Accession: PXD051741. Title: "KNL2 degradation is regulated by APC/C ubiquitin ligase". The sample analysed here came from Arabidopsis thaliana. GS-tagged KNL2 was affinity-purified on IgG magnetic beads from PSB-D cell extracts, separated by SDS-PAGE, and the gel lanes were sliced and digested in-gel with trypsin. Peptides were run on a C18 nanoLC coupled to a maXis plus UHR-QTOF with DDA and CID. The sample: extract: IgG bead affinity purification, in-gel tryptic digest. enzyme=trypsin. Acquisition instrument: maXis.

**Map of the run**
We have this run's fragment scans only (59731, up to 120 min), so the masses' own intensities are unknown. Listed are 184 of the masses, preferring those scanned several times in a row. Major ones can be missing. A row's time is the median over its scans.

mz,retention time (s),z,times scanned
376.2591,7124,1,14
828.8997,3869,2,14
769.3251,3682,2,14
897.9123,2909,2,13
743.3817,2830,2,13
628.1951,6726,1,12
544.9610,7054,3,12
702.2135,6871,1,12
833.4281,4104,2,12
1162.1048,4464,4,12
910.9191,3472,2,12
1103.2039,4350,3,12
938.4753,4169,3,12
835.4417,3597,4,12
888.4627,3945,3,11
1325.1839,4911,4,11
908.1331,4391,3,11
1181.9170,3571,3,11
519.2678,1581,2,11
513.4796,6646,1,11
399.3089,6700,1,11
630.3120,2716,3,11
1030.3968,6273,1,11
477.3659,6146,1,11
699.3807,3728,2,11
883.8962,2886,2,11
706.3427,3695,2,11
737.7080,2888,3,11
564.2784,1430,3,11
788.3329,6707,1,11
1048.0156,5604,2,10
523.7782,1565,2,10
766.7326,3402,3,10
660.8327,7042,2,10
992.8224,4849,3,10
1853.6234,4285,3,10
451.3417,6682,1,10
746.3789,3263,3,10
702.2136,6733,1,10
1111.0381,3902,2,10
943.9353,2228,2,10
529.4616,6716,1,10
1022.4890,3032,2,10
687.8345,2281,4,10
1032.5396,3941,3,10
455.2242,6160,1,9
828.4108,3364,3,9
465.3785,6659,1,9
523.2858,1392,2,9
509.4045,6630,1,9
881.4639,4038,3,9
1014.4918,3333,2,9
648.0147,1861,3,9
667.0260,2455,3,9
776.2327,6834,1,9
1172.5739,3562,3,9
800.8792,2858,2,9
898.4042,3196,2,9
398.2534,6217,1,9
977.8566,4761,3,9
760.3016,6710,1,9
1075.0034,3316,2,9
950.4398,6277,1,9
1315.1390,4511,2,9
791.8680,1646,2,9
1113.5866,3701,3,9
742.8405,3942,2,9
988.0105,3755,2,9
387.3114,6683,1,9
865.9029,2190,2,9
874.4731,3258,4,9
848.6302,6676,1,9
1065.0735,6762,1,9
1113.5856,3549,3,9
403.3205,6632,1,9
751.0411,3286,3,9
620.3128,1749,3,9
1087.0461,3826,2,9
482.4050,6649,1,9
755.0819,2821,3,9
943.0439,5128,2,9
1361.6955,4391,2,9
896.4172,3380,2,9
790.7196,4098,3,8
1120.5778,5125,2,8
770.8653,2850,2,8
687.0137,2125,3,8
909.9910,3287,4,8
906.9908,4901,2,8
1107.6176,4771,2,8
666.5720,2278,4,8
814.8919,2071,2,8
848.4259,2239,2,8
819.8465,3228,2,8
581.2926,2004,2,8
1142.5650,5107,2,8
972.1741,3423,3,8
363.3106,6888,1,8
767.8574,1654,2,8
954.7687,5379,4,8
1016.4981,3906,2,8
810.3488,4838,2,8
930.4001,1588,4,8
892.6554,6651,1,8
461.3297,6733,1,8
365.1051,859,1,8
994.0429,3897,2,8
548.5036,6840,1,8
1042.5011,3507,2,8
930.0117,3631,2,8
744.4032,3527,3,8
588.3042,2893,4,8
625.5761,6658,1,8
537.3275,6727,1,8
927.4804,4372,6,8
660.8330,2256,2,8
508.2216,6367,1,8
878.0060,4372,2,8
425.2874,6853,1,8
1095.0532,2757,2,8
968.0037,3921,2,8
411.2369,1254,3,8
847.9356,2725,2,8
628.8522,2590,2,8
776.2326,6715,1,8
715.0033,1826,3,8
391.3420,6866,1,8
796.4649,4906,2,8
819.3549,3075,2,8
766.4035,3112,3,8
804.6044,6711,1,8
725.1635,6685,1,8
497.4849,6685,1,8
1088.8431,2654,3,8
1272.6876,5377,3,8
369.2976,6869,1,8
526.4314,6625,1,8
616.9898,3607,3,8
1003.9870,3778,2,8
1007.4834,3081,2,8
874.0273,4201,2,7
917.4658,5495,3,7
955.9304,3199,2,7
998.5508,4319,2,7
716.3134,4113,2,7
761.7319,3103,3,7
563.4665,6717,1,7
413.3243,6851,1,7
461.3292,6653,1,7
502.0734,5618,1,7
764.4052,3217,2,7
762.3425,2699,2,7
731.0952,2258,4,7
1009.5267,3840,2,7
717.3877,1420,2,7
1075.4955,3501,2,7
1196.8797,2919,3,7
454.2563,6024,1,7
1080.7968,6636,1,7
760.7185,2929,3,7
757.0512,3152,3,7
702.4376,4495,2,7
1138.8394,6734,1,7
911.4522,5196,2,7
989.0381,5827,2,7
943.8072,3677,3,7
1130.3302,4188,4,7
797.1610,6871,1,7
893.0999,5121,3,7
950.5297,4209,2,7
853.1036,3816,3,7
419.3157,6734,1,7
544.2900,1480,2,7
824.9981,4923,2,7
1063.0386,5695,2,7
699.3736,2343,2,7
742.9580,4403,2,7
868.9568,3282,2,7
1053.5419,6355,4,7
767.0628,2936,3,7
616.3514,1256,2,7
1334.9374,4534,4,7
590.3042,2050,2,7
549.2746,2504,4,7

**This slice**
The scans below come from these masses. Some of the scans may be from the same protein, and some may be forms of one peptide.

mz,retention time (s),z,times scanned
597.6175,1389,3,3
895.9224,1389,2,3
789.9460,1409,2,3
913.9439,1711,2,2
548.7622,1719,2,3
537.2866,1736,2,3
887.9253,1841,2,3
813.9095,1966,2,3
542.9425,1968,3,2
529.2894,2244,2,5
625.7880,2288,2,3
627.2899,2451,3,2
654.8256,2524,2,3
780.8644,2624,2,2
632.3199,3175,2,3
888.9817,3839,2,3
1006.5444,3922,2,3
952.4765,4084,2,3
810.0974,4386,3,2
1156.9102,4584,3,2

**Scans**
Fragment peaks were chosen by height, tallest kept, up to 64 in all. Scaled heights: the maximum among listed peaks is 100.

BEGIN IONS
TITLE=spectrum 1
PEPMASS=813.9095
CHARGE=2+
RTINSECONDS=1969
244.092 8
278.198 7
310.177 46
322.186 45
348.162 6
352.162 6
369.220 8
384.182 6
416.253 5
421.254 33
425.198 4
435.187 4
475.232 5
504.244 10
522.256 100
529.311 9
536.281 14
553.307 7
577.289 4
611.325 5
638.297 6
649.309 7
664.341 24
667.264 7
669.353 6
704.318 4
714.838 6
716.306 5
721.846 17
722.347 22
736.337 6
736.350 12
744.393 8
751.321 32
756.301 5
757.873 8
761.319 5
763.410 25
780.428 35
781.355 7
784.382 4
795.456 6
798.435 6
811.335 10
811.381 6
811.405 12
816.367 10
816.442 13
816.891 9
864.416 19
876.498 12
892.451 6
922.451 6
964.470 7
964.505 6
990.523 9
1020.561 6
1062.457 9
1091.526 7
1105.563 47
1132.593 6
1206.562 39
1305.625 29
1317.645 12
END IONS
Fragment matches: 310.177 = y2 +YK; 425.198 = y3 +D; 522.256 = y4 +P; 751.321 = y6 +ND; 864.416 = y7 +I; 1091.526 = y9 +QV; 1206.562 = y10 +D; 1305.625 = y11 +V; 721.846 = y12^2 +H; 322.186 = b3 +LAH; 421.254 = b4 +V; 536.281 = b5 +D; 664.341 = b6 +Q; 763.410 = b7 +V; 876.498 = b8 +I; 990.523 = b9 +N; 1105.563 = b10 +D; 1317.645 = b12 +PD; 504.244 = y4-H2O; 244.092 = internal-DQ; 352.162 = internal-HVD; 722.347 = y12^2 isotope
Candidate: LAHVDQVINDPDYK
Confidence: very high, 99%
Protein: ABC transporter F family member 3 (ABCF3, Q8H0V6)

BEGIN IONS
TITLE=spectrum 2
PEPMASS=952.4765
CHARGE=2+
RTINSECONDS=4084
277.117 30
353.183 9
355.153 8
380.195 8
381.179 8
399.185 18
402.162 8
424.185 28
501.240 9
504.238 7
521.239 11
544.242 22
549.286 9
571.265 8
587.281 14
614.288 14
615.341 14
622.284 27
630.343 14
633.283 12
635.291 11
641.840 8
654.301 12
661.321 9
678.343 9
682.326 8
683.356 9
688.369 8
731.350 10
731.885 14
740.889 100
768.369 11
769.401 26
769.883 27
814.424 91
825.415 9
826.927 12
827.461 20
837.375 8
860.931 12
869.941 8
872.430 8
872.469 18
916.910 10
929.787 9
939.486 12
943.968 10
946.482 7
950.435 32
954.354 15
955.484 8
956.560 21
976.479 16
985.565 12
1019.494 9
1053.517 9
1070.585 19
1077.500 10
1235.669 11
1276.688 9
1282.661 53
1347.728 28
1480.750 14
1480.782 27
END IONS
Fragment matches: 827.461 = y8; 1070.585 = y10 +DK; 1282.661 = y12 +PD; 641.840 = y12^2; 1480.782 = y14 +PT; 740.889 = y14^2; 814.424 = y15^2 +F; 277.117 = b2 +FE; 424.185 = b3 +F; 521.239 = b4 +P; 622.284 = b5 +T; 1077.500 = b9; 769.883 = b14^2; 869.941 = b16^2 +IS; 683.356 = y13-H2O^2; 731.885 = y14-H2O^2; 860.931 = b16-H2O^2; 943.968 = p-NH3^2
Candidate: FEFPTPDDKPGPPIISF
Confidence: very high, 99%
Protein: ABC transporter F family member 3 (ABCF3, Q8H0V6)

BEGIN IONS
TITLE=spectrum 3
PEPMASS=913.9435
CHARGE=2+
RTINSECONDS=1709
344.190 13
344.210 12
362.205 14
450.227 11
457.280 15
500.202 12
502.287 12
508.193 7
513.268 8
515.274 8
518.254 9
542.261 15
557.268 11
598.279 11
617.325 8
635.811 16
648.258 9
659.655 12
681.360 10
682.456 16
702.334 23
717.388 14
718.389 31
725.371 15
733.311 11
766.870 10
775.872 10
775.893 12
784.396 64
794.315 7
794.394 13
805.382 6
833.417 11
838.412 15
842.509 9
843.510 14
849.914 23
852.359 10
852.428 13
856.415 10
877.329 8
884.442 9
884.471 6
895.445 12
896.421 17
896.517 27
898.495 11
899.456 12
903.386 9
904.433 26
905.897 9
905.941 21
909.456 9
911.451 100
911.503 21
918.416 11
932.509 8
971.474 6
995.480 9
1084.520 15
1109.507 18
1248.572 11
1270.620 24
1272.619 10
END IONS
Fragment matches: 617.325 = y7; 718.389 = y8 +T; 833.417 = y9 +D; 1084.520 = y11 +NH; 1270.620 = y13 +SV; 635.811 = y13^2; 784.396 = y16^2 +PTV; 849.914 = y17^2 +M; 557.268 = b6; 1109.507 = b11; 775.872 = y16-NH3^2; 725.371 = b8-H2O
Candidate: AGMPTVSVNHDTGGGSAIR
Confidence: high, 90%
Protein: ABC transporter F family member 3 (ABCF3, Q8H0V6)

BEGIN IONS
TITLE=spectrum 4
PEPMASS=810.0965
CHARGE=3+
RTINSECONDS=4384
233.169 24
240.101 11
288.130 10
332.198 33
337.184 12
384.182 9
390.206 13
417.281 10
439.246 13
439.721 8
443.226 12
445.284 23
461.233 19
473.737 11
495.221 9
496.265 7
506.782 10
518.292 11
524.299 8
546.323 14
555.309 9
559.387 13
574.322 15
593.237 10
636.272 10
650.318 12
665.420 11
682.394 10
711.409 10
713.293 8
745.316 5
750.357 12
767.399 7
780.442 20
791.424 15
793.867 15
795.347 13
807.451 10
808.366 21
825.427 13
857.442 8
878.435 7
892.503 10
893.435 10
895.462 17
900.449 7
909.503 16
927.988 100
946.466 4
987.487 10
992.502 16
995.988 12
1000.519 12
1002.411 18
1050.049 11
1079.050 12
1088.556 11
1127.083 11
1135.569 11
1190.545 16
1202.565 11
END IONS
Fragment matches: 384.182 = y3 +DLH; 946.466 = y8; 473.737 = y8^2; 1190.545 = y10 +DE; 927.988 = y16^2; 992.502 = y17^2 +E; 332.198 = b3 +ALF; 445.284 = b4 +I; 574.322 = b5 +E; 665.420 = internal-PDLLLL
Candidate: ALFIEPDLLLLDEPTNHLDLH
Confidence: high, 90%
Protein: ABC transporter F family member 3 (ABCF3, Q8H0V6)

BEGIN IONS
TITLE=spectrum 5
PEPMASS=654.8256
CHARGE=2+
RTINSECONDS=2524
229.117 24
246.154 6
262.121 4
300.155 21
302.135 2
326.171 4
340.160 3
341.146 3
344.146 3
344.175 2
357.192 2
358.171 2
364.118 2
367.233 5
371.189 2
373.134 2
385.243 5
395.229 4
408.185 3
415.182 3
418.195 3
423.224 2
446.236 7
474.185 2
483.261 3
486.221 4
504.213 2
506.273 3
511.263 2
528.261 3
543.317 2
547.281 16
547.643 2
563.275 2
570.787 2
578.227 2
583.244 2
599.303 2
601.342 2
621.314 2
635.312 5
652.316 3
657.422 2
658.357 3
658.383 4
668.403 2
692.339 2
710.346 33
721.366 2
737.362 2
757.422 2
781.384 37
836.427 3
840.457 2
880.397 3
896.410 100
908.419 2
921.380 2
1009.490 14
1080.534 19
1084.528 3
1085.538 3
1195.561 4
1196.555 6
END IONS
Fragment matches: 246.154 = y2 +AR; 446.236 = y4 +AE; 547.281 = y5 +T; 710.346 = y6 +Y; 781.384 = y7 +A; 896.410 = y8 +D; 1009.490 = y9 +I; 1080.534 = y10 +A; 1195.561 = y11 +D; 229.117 = b2 +LD; 300.155 = b3 +A; 528.261 = b5 +ID; 599.303 = b6 +A; 357.192 = y3-H2O; 358.171 = y3-NH3; 692.339 = y6-H2O; 395.229 = b4-H2O; 302.135 = internal-TAE; 415.182 = internal-DAID; 1196.555 = y11 isotope
Candidate: LDAIDAYTAEAR
Confidence: very high, 99%
Protein: ABC transporter F family member 3 (ABCF3, Q8H0V6)

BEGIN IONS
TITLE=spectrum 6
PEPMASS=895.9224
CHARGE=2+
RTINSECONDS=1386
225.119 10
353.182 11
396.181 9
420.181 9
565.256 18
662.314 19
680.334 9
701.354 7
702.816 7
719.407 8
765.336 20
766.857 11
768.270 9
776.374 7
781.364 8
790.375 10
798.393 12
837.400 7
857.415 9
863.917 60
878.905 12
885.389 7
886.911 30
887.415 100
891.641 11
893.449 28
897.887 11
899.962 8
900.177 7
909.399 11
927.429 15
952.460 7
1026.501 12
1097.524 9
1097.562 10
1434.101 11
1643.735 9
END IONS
Fragment matches: 565.256 = y5; 765.336 = y7 +AE; 662.314 = b5; 790.375 = b6 +Q; 927.429 = b7 +H; 1026.501 = b8 +V; 1097.524 = b9 +A; 225.119 = b2-H2O; 353.182 = b3-H2O; 863.917 = p-CH4SO^2; 886.911 = p-H2O^2; 887.415 = p-NH3^2
Candidate: ELQYQQHVAEM(+15.99)EAAK
Confidence: high, 90%
Protein: ABC transporter F family member 3 (ABCF3, Q8H0V6)

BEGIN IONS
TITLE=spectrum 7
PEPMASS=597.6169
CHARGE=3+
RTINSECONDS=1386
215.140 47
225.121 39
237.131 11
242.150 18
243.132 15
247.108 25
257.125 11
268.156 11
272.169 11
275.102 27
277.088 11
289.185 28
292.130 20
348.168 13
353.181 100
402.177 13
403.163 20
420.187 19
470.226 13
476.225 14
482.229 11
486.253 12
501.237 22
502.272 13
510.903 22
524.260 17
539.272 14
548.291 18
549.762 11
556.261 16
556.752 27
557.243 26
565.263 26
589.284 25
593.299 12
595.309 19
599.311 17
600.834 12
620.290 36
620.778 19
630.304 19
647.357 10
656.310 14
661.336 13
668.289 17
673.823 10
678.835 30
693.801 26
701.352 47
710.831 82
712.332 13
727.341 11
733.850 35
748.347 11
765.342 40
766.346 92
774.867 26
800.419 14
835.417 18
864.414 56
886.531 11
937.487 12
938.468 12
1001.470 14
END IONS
Fragment matches: 289.185 = y3 +AAK; 565.263 = y5 +M(+15.99)E; 765.342 = y7 +AE; 864.414 = y8 +V; 1001.470 = y9 +H; 501.237 = y9^2; 710.831 = y12^2 +YQQ; 774.867 = y13^2 +Q; 243.132 = b2 +EL; 630.304 = y6-CH4SO; 556.261 = y10-H2O^2; 556.752 = y10-NH3^2; 620.290 = y11-H2O^2; 620.778 = y11-NH3^2; 766.346 = y13-NH3^2; 225.121 = b2-H2O; 353.181 = b3-H2O; 215.140 = a2; 242.150 = internal-LQ; 257.125 = internal-QQ; 292.130 = internal-QY; 420.187 = internal-QYQ; 557.243 = internal-YQQH
Candidate: ELQYQQHVAEM(+15.99)EAAK
Confidence: very high, 99%
Protein: ABC transporter F family member 3 (ABCF3, Q8H0V6)

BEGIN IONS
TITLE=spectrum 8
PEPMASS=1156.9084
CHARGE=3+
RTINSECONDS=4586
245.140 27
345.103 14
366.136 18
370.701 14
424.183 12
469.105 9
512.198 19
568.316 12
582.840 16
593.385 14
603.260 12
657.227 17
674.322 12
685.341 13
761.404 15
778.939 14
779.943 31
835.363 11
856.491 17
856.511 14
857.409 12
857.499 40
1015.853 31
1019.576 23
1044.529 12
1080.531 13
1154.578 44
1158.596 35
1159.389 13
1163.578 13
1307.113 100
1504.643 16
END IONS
Fragment matches: 856.511 = y8; 1019.576 = y9 +Y; 1015.853 = y29^3; 424.183 = b3 +FEF; 1307.113 = b24^2; 857.409 = y16-NH3^2
Candidate: FEFPTPDDKPGPPIISFSDASFGYPGGPLLFR
Confidence: low, 60%
Protein: ABC transporter F family member 3 (ABCF3, Q8H0V6), if the peptide is right

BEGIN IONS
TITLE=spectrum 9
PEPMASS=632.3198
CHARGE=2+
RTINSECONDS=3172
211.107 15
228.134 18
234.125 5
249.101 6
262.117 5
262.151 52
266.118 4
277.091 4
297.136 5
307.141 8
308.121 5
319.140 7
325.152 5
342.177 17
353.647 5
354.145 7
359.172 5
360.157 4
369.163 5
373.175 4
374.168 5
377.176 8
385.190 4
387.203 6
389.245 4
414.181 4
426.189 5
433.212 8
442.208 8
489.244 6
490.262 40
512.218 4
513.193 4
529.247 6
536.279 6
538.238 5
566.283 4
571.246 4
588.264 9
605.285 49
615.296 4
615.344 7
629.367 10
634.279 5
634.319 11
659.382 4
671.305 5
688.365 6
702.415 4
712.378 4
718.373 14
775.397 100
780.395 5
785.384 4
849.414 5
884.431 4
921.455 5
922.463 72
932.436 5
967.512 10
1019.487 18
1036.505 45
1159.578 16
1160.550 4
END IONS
Fragment matches: 262.151 = y2 +SR; 377.176 = y3 +D; 490.262 = y4 +L; 605.285 = y5 +D; 718.373 = y6 +I; 775.397 = y7 +G; 922.463 = y8 +F; 1036.505 = y9 +N; 228.134 = b2 +NL; 342.177 = b3 +N; 489.244 = b4 +F; 588.264 = y5-NH3; 1019.487 = y9-NH3; 211.107 = b2-NH3; 325.152 = b3-NH3; 234.125 = internal-NF-CO; 262.117 = internal-NF; 319.140 = internal-NFG; 433.212 = internal-FGID
Candidate: NLNFGIDLDSR
Confidence: very high, 99%
Protein: ABC transporter F family member 3 (ABCF3, Q8H0V6)

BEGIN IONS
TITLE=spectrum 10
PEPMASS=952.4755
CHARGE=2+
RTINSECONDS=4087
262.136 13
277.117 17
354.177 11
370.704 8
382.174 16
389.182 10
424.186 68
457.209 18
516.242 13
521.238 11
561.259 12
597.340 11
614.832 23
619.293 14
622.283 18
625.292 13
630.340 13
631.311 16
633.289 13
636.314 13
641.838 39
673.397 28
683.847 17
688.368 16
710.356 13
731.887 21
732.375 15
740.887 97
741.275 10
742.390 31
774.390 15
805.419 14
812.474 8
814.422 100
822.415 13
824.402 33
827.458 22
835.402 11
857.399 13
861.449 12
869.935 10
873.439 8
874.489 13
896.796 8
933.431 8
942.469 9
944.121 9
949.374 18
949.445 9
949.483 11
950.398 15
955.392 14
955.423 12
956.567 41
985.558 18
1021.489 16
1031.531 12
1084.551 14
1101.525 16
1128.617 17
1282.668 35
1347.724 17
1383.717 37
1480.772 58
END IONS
Same precursor as scan 2 and at about the same time. The peaks in common include that scan's b5, b16^2, y8, y12, y12^2, y14, y14^2 and y15^2.
Fragment matches: 673.397 = y6; 827.458 = y8 +PG; 1282.668 = y12; 641.838 = y12^2; 1383.717 = y13 +T; 1480.772 = y14 +P; 740.887 = y14^2; 814.422 = y15^2 +F; 277.117 = b2 +FE; 424.186 = b3 +F; 521.238 = b4 +P; 622.283 = b5 +T; 869.935 = b16^2; 683.847 = y13-NH3^2; 731.887 = y14-H2O^2; 732.375 = y14-NH3^2; 805.419 = y15-H2O^2
Candidate: FEFPTPDDKPGPPIISF
Confidence: high, 90%
Protein: ABC transporter F family member 3 (ABCF3, Q8H0V6)

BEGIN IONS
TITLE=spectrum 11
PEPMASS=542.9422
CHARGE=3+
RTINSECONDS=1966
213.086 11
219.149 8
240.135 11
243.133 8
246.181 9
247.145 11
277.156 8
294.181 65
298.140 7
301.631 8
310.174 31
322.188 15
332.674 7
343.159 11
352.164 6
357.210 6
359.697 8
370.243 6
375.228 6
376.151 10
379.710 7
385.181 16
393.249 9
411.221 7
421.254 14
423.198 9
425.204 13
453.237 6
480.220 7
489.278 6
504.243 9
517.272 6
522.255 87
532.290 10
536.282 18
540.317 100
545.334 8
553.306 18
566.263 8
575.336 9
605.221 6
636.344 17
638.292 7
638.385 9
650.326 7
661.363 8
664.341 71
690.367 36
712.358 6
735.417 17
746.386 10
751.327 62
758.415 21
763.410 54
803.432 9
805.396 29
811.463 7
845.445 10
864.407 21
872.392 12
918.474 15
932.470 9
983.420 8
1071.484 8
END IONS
The same neutral mass as scan 1, in a different charge state and at about the same time. Shared peaks include scan 1's b5, b6, b7, y2, y3, y4, y6 and y7.
Fragment matches: 310.174 = y2 +YK; 425.204 = y3 +D; 522.255 = y4 +P; 751.327 = y6 +ND; 864.407 = y7 +I; 322.188 = b3 +LAH; 421.254 = b4 +V; 536.282 = b5 +D; 664.341 = b6 +Q; 332.674 = b6^2; 763.410 = b7 +V; 504.243 = y4-H2O; 746.386 = b7-NH3; 650.326 = b12-H2O^2; 636.344 = a6; 735.417 = a7; 343.159 = internal-VDQ; 352.164 = internal-HVD; 376.151 = internal-PDY; 423.198 = internal-AHVD; 480.220 = internal-HVDQ
Candidate: LAHVDQVINDPDYK
Confidence: very high, 99%
Protein: ABC transporter F family member 3 (ABCF3, Q8H0V6)

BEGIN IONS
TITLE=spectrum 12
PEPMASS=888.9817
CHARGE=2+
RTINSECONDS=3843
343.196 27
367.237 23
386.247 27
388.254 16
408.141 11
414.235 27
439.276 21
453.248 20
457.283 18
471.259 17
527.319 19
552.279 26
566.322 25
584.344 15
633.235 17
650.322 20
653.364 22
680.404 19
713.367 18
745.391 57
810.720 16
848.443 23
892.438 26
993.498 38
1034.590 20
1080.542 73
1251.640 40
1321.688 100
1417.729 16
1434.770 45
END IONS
Fragment matches: 388.254 = y3 +QLK; 745.391 = y6 +PEM; 993.498 = y8 +FT; 1080.542 = y9 +S; 1321.688 = y12 +AGL; 1434.770 = y13 +L; 343.196 = b4; 527.319 = b6 +LA; 584.344 = b7 +G; 1417.729 = y13-NH3; 566.322 = b7-H2O
Candidate: AASILAGLSFTPEMQLK
Confidence: very high, 99%
Protein: ABC transporter F family member 3 (ABCF3, Q8H0V6)

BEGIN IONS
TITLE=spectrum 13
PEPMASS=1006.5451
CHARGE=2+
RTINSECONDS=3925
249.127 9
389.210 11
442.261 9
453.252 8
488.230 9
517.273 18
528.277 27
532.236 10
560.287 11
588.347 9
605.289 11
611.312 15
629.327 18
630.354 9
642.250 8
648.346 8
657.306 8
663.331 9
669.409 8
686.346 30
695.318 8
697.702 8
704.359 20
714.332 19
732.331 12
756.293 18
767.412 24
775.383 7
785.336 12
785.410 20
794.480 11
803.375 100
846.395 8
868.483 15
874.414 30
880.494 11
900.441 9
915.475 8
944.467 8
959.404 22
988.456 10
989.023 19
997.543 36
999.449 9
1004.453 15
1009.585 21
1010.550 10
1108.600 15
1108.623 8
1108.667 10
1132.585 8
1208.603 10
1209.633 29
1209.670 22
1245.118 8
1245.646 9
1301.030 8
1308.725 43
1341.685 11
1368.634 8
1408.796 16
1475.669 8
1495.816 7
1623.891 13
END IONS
Fragment matches: 389.210 = y3 +NQK; 517.273 = y4 +Q; 630.354 = y5 +L; 767.412 = y6 +H; 880.494 = y7 +I; 1108.600 = y9 +DI; 1209.670 = y10 +T; 1308.725 = y11 +V; 868.483 = y15^2; 605.289 = b5; 704.359 = b6 +V; 1132.585 = b10; 1495.816 = b13 +IHL; 1623.891 = b14 +Q; 686.346 = b6-H2O; 785.410 = b7-H2O; 249.127 = a2; 997.543 = p-H2O^2
Candidate: EFLNTVVTDIIHLQNQK
Confidence: very high, 99%
Protein: ABC transporter F family member 3 (ABCF3, Q8H0V6)

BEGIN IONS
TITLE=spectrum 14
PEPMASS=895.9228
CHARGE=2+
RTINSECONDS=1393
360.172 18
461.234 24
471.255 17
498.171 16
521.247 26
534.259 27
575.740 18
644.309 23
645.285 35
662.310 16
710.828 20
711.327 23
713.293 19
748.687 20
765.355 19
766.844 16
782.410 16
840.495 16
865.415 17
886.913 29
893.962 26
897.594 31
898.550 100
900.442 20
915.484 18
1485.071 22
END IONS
Fragment matches: 765.355 = y7; 710.828 = y12^2; 534.259 = b4; 662.310 = b5 +Q; 644.309 = b5-H2O; 645.285 = b5-NH3; 886.913 = p-H2O^2; 711.327 = y12^2 isotope
Candidate: ELQYQQHVAEM(+15.99)EAAK
Confidence: high, 90%
Protein: ABC transporter F family member 3 (ABCF3, Q8H0V6)

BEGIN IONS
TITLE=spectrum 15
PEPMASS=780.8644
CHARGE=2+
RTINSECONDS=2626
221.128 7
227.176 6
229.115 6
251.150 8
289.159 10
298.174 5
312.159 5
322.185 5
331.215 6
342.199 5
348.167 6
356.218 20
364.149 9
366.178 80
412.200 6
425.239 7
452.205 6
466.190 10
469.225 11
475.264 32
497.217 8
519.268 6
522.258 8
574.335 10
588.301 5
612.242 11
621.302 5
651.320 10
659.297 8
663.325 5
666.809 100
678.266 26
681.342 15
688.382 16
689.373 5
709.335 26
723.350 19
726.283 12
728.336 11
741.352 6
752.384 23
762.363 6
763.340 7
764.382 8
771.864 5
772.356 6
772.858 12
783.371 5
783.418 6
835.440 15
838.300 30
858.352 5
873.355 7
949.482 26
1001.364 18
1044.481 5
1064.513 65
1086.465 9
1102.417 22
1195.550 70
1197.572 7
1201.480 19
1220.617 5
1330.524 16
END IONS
Fragment matches: 289.159 = y3 +GGR; 475.264 = y5 +SV; 574.335 = y6 +V; 835.440 = y8 +FN; 949.482 = y9 +N; 1064.513 = y10 +D; 1195.550 = y11 +M; 666.809 = y12^2 +H; 723.350 = y13^2 +I; 229.115 = b2 +DI; 366.178 = b3 +H; 497.217 = b4 +M; 612.242 = b5 +D; 726.283 = b6 +N; 873.355 = b7 +F; 1086.465 = b9 +NV; 348.167 = b3-H2O; 469.225 = a4; 771.864 = p-H2O^2; 772.356 = p-NH3^2; 251.150 = internal-IH
Candidate: DIHMDNFNVSVGGR
Confidence: very high, 99%
Protein: ABC transporter F family member 3 (ABCF3, Q8H0V6)

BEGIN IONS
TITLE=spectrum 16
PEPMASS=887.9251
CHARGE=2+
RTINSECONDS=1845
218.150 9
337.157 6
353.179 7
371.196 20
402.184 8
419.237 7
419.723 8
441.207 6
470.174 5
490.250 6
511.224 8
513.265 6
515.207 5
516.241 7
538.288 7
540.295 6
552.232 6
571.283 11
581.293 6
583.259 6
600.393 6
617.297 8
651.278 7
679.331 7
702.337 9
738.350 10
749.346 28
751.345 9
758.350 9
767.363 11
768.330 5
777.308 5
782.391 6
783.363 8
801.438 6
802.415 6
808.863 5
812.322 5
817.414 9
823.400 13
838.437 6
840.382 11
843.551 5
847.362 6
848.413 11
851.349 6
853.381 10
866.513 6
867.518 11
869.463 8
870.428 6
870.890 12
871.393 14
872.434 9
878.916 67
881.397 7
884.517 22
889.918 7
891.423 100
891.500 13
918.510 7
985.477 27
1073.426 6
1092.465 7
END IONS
Relative to scan 7, this peptide measures about 15.99 Da lighter. Moved by the same mass: that scan's y7 to 749.346, y8 to 848.413, y9 to 985.477.
Fragment matches: 218.150 = y2 +AK; 749.346 = y7; 848.413 = y8 +V; 985.477 = y9 +H; 823.400 = y14^2; 371.196 = b3 +ELQ; 758.350 = y13-NH3^2; 353.179 = b3-H2O; 516.241 = b4-H2O; 878.916 = p-H2O^2
Candidate: ELQYQQHVAEMEAAK
Confidence: high, 90%
Protein: ABC transporter F family member 3 (ABCF3, Q8H0V6)

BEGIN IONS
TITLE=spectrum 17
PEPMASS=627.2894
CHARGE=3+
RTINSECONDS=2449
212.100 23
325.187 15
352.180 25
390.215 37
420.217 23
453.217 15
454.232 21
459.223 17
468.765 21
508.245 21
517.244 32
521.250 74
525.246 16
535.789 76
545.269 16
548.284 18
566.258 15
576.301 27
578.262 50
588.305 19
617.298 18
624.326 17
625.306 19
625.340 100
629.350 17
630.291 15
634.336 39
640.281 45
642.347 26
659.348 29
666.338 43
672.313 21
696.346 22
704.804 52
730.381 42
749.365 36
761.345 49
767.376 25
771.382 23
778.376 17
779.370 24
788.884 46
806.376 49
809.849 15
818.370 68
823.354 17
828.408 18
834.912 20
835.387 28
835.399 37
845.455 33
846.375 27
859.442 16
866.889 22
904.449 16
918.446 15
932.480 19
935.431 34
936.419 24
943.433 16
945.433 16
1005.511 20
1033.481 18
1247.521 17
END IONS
Fragment matches: 390.215 = y3 +SQR; 521.250 = y4 +M; 634.336 = y5 +L; 749.365 = y6 +D; 806.376 = y7 +G; 935.431 = y8 +E; 788.884 = y14^2; 630.291 = b6; 846.375 = b8 +DT; 945.433 = b9 +V; 566.258 = b11^2 +EG; 617.298 = y5-NH3; 818.370 = a8; 642.347 = internal-PTKDTV
Candidate: DGMPTKDTVEGDLMSQR
Confidence: very high, 99%
Protein: ABC transporter F family member 3 (ABCF3, Q8H0V6)

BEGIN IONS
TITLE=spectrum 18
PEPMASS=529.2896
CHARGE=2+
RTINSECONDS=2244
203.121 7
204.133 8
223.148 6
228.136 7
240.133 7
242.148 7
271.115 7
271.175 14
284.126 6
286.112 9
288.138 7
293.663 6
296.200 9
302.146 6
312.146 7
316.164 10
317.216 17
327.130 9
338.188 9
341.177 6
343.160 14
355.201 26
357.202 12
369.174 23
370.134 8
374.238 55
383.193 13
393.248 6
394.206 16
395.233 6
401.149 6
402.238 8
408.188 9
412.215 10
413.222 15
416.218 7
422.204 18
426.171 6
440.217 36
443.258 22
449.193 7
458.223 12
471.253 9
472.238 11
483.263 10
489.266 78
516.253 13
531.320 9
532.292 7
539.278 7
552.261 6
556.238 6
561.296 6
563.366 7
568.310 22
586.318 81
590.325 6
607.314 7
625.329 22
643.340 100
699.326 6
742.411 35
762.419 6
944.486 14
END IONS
Fragment matches: 204.133 = y2 +GK; 317.216 = y3 +I; 374.238 = y4 +G; 489.266 = y5 +N(+0.98); 586.318 = y6 +P; 293.663 = y6^2; 643.340 = y7 +G; 742.411 = y8 +V; 944.486 = y10 +AM; 316.164 = b3 +IAM; 472.238 = y5-NH3; 228.136 = internal-GIG; 288.138 = internal-MVG; 327.130 = internal-GPN(+0.98)G; 343.160 = internal-N(+0.98)GIG; 369.174 = internal-VGPN(+0.98); 383.193 = internal-PN(+0.98)GI
Candidate: IAMVGPN(+0.98)GIGK
Confidence: very high, 98%
Protein: ABC transporter F family member 3 (ABCF3, Q8H0V6)

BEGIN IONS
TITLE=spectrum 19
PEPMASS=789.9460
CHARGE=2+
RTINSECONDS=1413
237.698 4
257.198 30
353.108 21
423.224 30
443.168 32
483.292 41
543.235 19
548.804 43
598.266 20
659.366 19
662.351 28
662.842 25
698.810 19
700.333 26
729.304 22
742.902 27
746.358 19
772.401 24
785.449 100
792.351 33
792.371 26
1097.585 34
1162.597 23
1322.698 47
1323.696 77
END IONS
Fragment matches: 785.449 = y7; 548.804 = y10^2 +PVD; 1322.698 = y12 +PE; 257.198 = b2 +KK; 483.292 = b4 +PE; 423.224 = internal-PEPV
Candidate: KKPEPVDGPLLTER
Confidence: low, 60%
Protein: ABC transporter F family member 3 (ABCF3, Q8H0V6), if the peptide is right

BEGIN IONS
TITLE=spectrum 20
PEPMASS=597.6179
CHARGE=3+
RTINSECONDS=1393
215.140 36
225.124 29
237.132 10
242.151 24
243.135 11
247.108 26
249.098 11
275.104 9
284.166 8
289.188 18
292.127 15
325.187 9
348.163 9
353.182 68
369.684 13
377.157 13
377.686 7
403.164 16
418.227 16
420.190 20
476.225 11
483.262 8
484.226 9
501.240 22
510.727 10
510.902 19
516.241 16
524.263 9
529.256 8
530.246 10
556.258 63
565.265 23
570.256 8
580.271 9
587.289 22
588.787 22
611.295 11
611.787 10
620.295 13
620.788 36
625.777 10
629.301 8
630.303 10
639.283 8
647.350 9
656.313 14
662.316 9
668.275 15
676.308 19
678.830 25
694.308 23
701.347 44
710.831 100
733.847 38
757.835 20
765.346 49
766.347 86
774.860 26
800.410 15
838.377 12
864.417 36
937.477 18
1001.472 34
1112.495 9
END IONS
The same neutral mass as scan 14, in a different charge state and at about the same time. Shared peaks include scan 14's b5, y7 and y12^2.
Fragment matches: 289.188 = y3 +AAK; 418.227 = y4 +E; 565.265 = y5 +M(+15.99); 694.308 = y6 +E; 765.346 = y7 +A; 864.417 = y8 +V; 1001.472 = y9 +H; 501.240 = y9^2; 629.301 = y11^2 +QQ; 710.831 = y12^2 +Y; 774.860 = y13^2 +Q; 243.135 = b2 +EL; 662.316 = b5 +QYQ; 701.347 = y7-CH4SO; 937.477 = y9-CH4SO; 1112.495 = y10-NH3; 556.258 = y10-H2O^2; 620.295 = y11-H2O^2; 620.788 = y11-NH3^2; 678.830 = y12-CH4SO^2; 766.347 = y13-NH3^2; 225.124 = b2-H2O; 353.182 = b3-H2O; 516.241 = b4-H2O; 215.140 = a2; 242.151 = internal-LQ; 292.127 = internal-QY; 420.190 = internal-QYQ
Candidate: ELQYQQHVAEM(+15.99)EAAK
Confidence: very high, 99%
Protein: ABC transporter F family member 3 (ABCF3, Q8H0V6)

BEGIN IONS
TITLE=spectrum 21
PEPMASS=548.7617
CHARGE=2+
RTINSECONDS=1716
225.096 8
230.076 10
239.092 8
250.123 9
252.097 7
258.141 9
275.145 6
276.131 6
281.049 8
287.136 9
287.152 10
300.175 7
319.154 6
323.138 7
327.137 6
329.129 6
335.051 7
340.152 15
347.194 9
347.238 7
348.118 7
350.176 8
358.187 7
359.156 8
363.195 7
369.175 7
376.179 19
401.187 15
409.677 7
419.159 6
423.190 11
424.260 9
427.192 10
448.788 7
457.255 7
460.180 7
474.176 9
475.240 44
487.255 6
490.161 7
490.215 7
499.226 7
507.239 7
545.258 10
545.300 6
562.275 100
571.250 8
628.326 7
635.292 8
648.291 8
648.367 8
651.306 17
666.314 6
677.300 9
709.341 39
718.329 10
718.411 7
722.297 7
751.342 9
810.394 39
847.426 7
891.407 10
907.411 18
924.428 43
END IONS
Fragment matches: 475.240 = y4; 562.275 = y5 +S; 709.341 = y6 +F; 810.394 = y7 +T; 924.428 = y8 +N; 287.136 = b3 +ATN; 401.187 = y3-NH3; 545.258 = y5-NH3; 907.411 = y8-NH3; 718.329 = b8-H2O
Candidate: ATNTFSGGWR
Confidence: very high, 99%
Protein: ABC transporter F family member 3 (ABCF3, Q8H0V6)

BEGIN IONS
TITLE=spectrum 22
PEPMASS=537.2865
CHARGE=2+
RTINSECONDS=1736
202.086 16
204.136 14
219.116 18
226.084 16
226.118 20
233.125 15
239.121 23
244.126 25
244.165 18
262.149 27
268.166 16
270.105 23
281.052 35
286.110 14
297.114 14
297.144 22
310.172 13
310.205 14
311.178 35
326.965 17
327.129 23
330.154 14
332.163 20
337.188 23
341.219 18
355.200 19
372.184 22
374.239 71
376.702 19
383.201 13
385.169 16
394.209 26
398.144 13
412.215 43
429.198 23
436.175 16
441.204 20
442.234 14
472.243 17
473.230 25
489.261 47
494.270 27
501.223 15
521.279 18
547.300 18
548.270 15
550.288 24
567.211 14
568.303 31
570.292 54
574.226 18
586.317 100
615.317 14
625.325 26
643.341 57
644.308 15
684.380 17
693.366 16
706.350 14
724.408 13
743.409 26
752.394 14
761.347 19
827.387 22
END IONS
Compared with scan 18, the neutral mass is about 15.99 Da heavier. Shared peaks include that scan's y2, y4, y5, y6 and y7. Moved by the same mass: that scan's b3 to 332.163.
Fragment matches: 204.136 = y2 +GK; 374.239 = y4 +GI; 489.261 = y5 +N(+0.98); 586.317 = y6 +P; 643.341 = y7 +G; 332.163 = b3 +IAM(+15.99); 472.243 = y5-NH3; 268.166 = b3-CH4SO; 270.105 = internal-GPN(+0.98); 327.129 = internal-GPN(+0.98)G
Candidate: IAM(+15.99)VGPN(+0.98)GIGK
Confidence: very high, 98%
Protein: ABC transporter F family member 3 (ABCF3, Q8H0V6)

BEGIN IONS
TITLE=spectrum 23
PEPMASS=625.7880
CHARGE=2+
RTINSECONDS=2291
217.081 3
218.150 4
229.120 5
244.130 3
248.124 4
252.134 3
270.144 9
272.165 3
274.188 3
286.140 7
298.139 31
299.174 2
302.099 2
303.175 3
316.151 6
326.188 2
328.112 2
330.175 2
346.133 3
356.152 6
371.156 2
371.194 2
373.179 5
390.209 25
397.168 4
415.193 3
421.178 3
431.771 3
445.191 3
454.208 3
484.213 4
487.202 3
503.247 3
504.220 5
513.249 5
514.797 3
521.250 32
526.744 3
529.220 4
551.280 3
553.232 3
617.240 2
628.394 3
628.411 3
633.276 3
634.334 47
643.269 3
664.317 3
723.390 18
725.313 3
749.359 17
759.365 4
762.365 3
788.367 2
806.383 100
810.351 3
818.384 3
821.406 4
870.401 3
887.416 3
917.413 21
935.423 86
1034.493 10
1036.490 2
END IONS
Against scan 17, this peptide measures about 629.28 Da lighter. Recurring here: scan 17's y3, y4, y5, y6, y7 and y8. Shifted by that mass: that scan's b9 to 316.151 (b3 here).
Fragment matches: 303.175 = y2 +QR; 390.209 = y3 +S; 521.250 = y4 +M; 634.334 = y5 +L; 749.359 = y6 +D; 806.383 = y7 +G; 935.423 = y8 +E; 1034.493 = y9 +V; 217.081 = b2 +DT; 316.151 = b3 +V; 445.191 = b4 +E; 617.240 = b6 +GD; 373.179 = y3-NH3; 504.220 = y4-NH3; 788.367 = y7-H2O; 917.413 = y8-H2O; 298.139 = b3-H2O; 229.120 = internal-VE; 286.140 = internal-VEG; 302.099 = internal-EGD
Candidate: DTVEGDLMSQR
Confidence: very high, 99%
Protein: ABC transporter F family member 3 (ABCF3, Q8H0V6)

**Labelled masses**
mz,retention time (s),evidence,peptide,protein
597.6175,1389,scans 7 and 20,ELQYQQHVAEM(+15.99)EAAK,ABCF3
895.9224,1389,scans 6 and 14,ELQYQQHVAEM(+15.99)EAAK,ABCF3
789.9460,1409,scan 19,KKPEPVDGPLLTER (uncertain),"ABCF3, if the peptide is right"
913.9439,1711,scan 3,AGMPTVSVNHDTGGGSAIR,ABCF3
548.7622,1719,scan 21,ATNTFSGGWR,ABCF3
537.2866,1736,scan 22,IAM(+15.99)VGPN(+0.98)GIGK,ABCF3
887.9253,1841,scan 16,ELQYQQHVAEMEAAK,ABCF3
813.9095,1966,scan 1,LAHVDQVINDPDYK,ABCF3
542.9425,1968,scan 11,LAHVDQVINDPDYK,ABCF3
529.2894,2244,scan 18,IAMVGPN(+0.98)GIGK,ABCF3
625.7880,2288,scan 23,DTVEGDLMSQR,ABCF3
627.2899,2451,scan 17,DGMPTKDTVEGDLMSQR,ABCF3
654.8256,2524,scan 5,LDAIDAYTAEAR,ABCF3
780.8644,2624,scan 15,DIHMDNFNVSVGGR,ABCF3
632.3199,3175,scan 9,NLNFGIDLDSR,ABCF3
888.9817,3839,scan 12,AASILAGLSFTPEMQLK,ABCF3
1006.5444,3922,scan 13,EFLNTVVTDIIHLQNQK,ABCF3
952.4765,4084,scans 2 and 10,FEFPTPDDKPGPPIISF,ABCF3
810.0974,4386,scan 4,ALFIEPDLLLLDEPTNHLDLH,ABCF3
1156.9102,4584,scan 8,FEFPTPDDKPGPPIISFSDASFGYPGGPLLFR (uncertain),"ABCF3, if the peptide is right"

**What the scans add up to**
- Scans 1, 2, 3, 4, 5, 6, 7, 9, 10, 11, 12, 13, 14, 15, 16, 17, 18, 20, 21, 22 and 23: 14 peptides of ABC transporter F family member 3 (ABCF3, Q8H0V6). These scans cover residues 140-187, 283-299, 307-345, 353-373, 397-413, 476-506 and 522-543 of its 715 residues. Scans 8 and 19 may belong here too.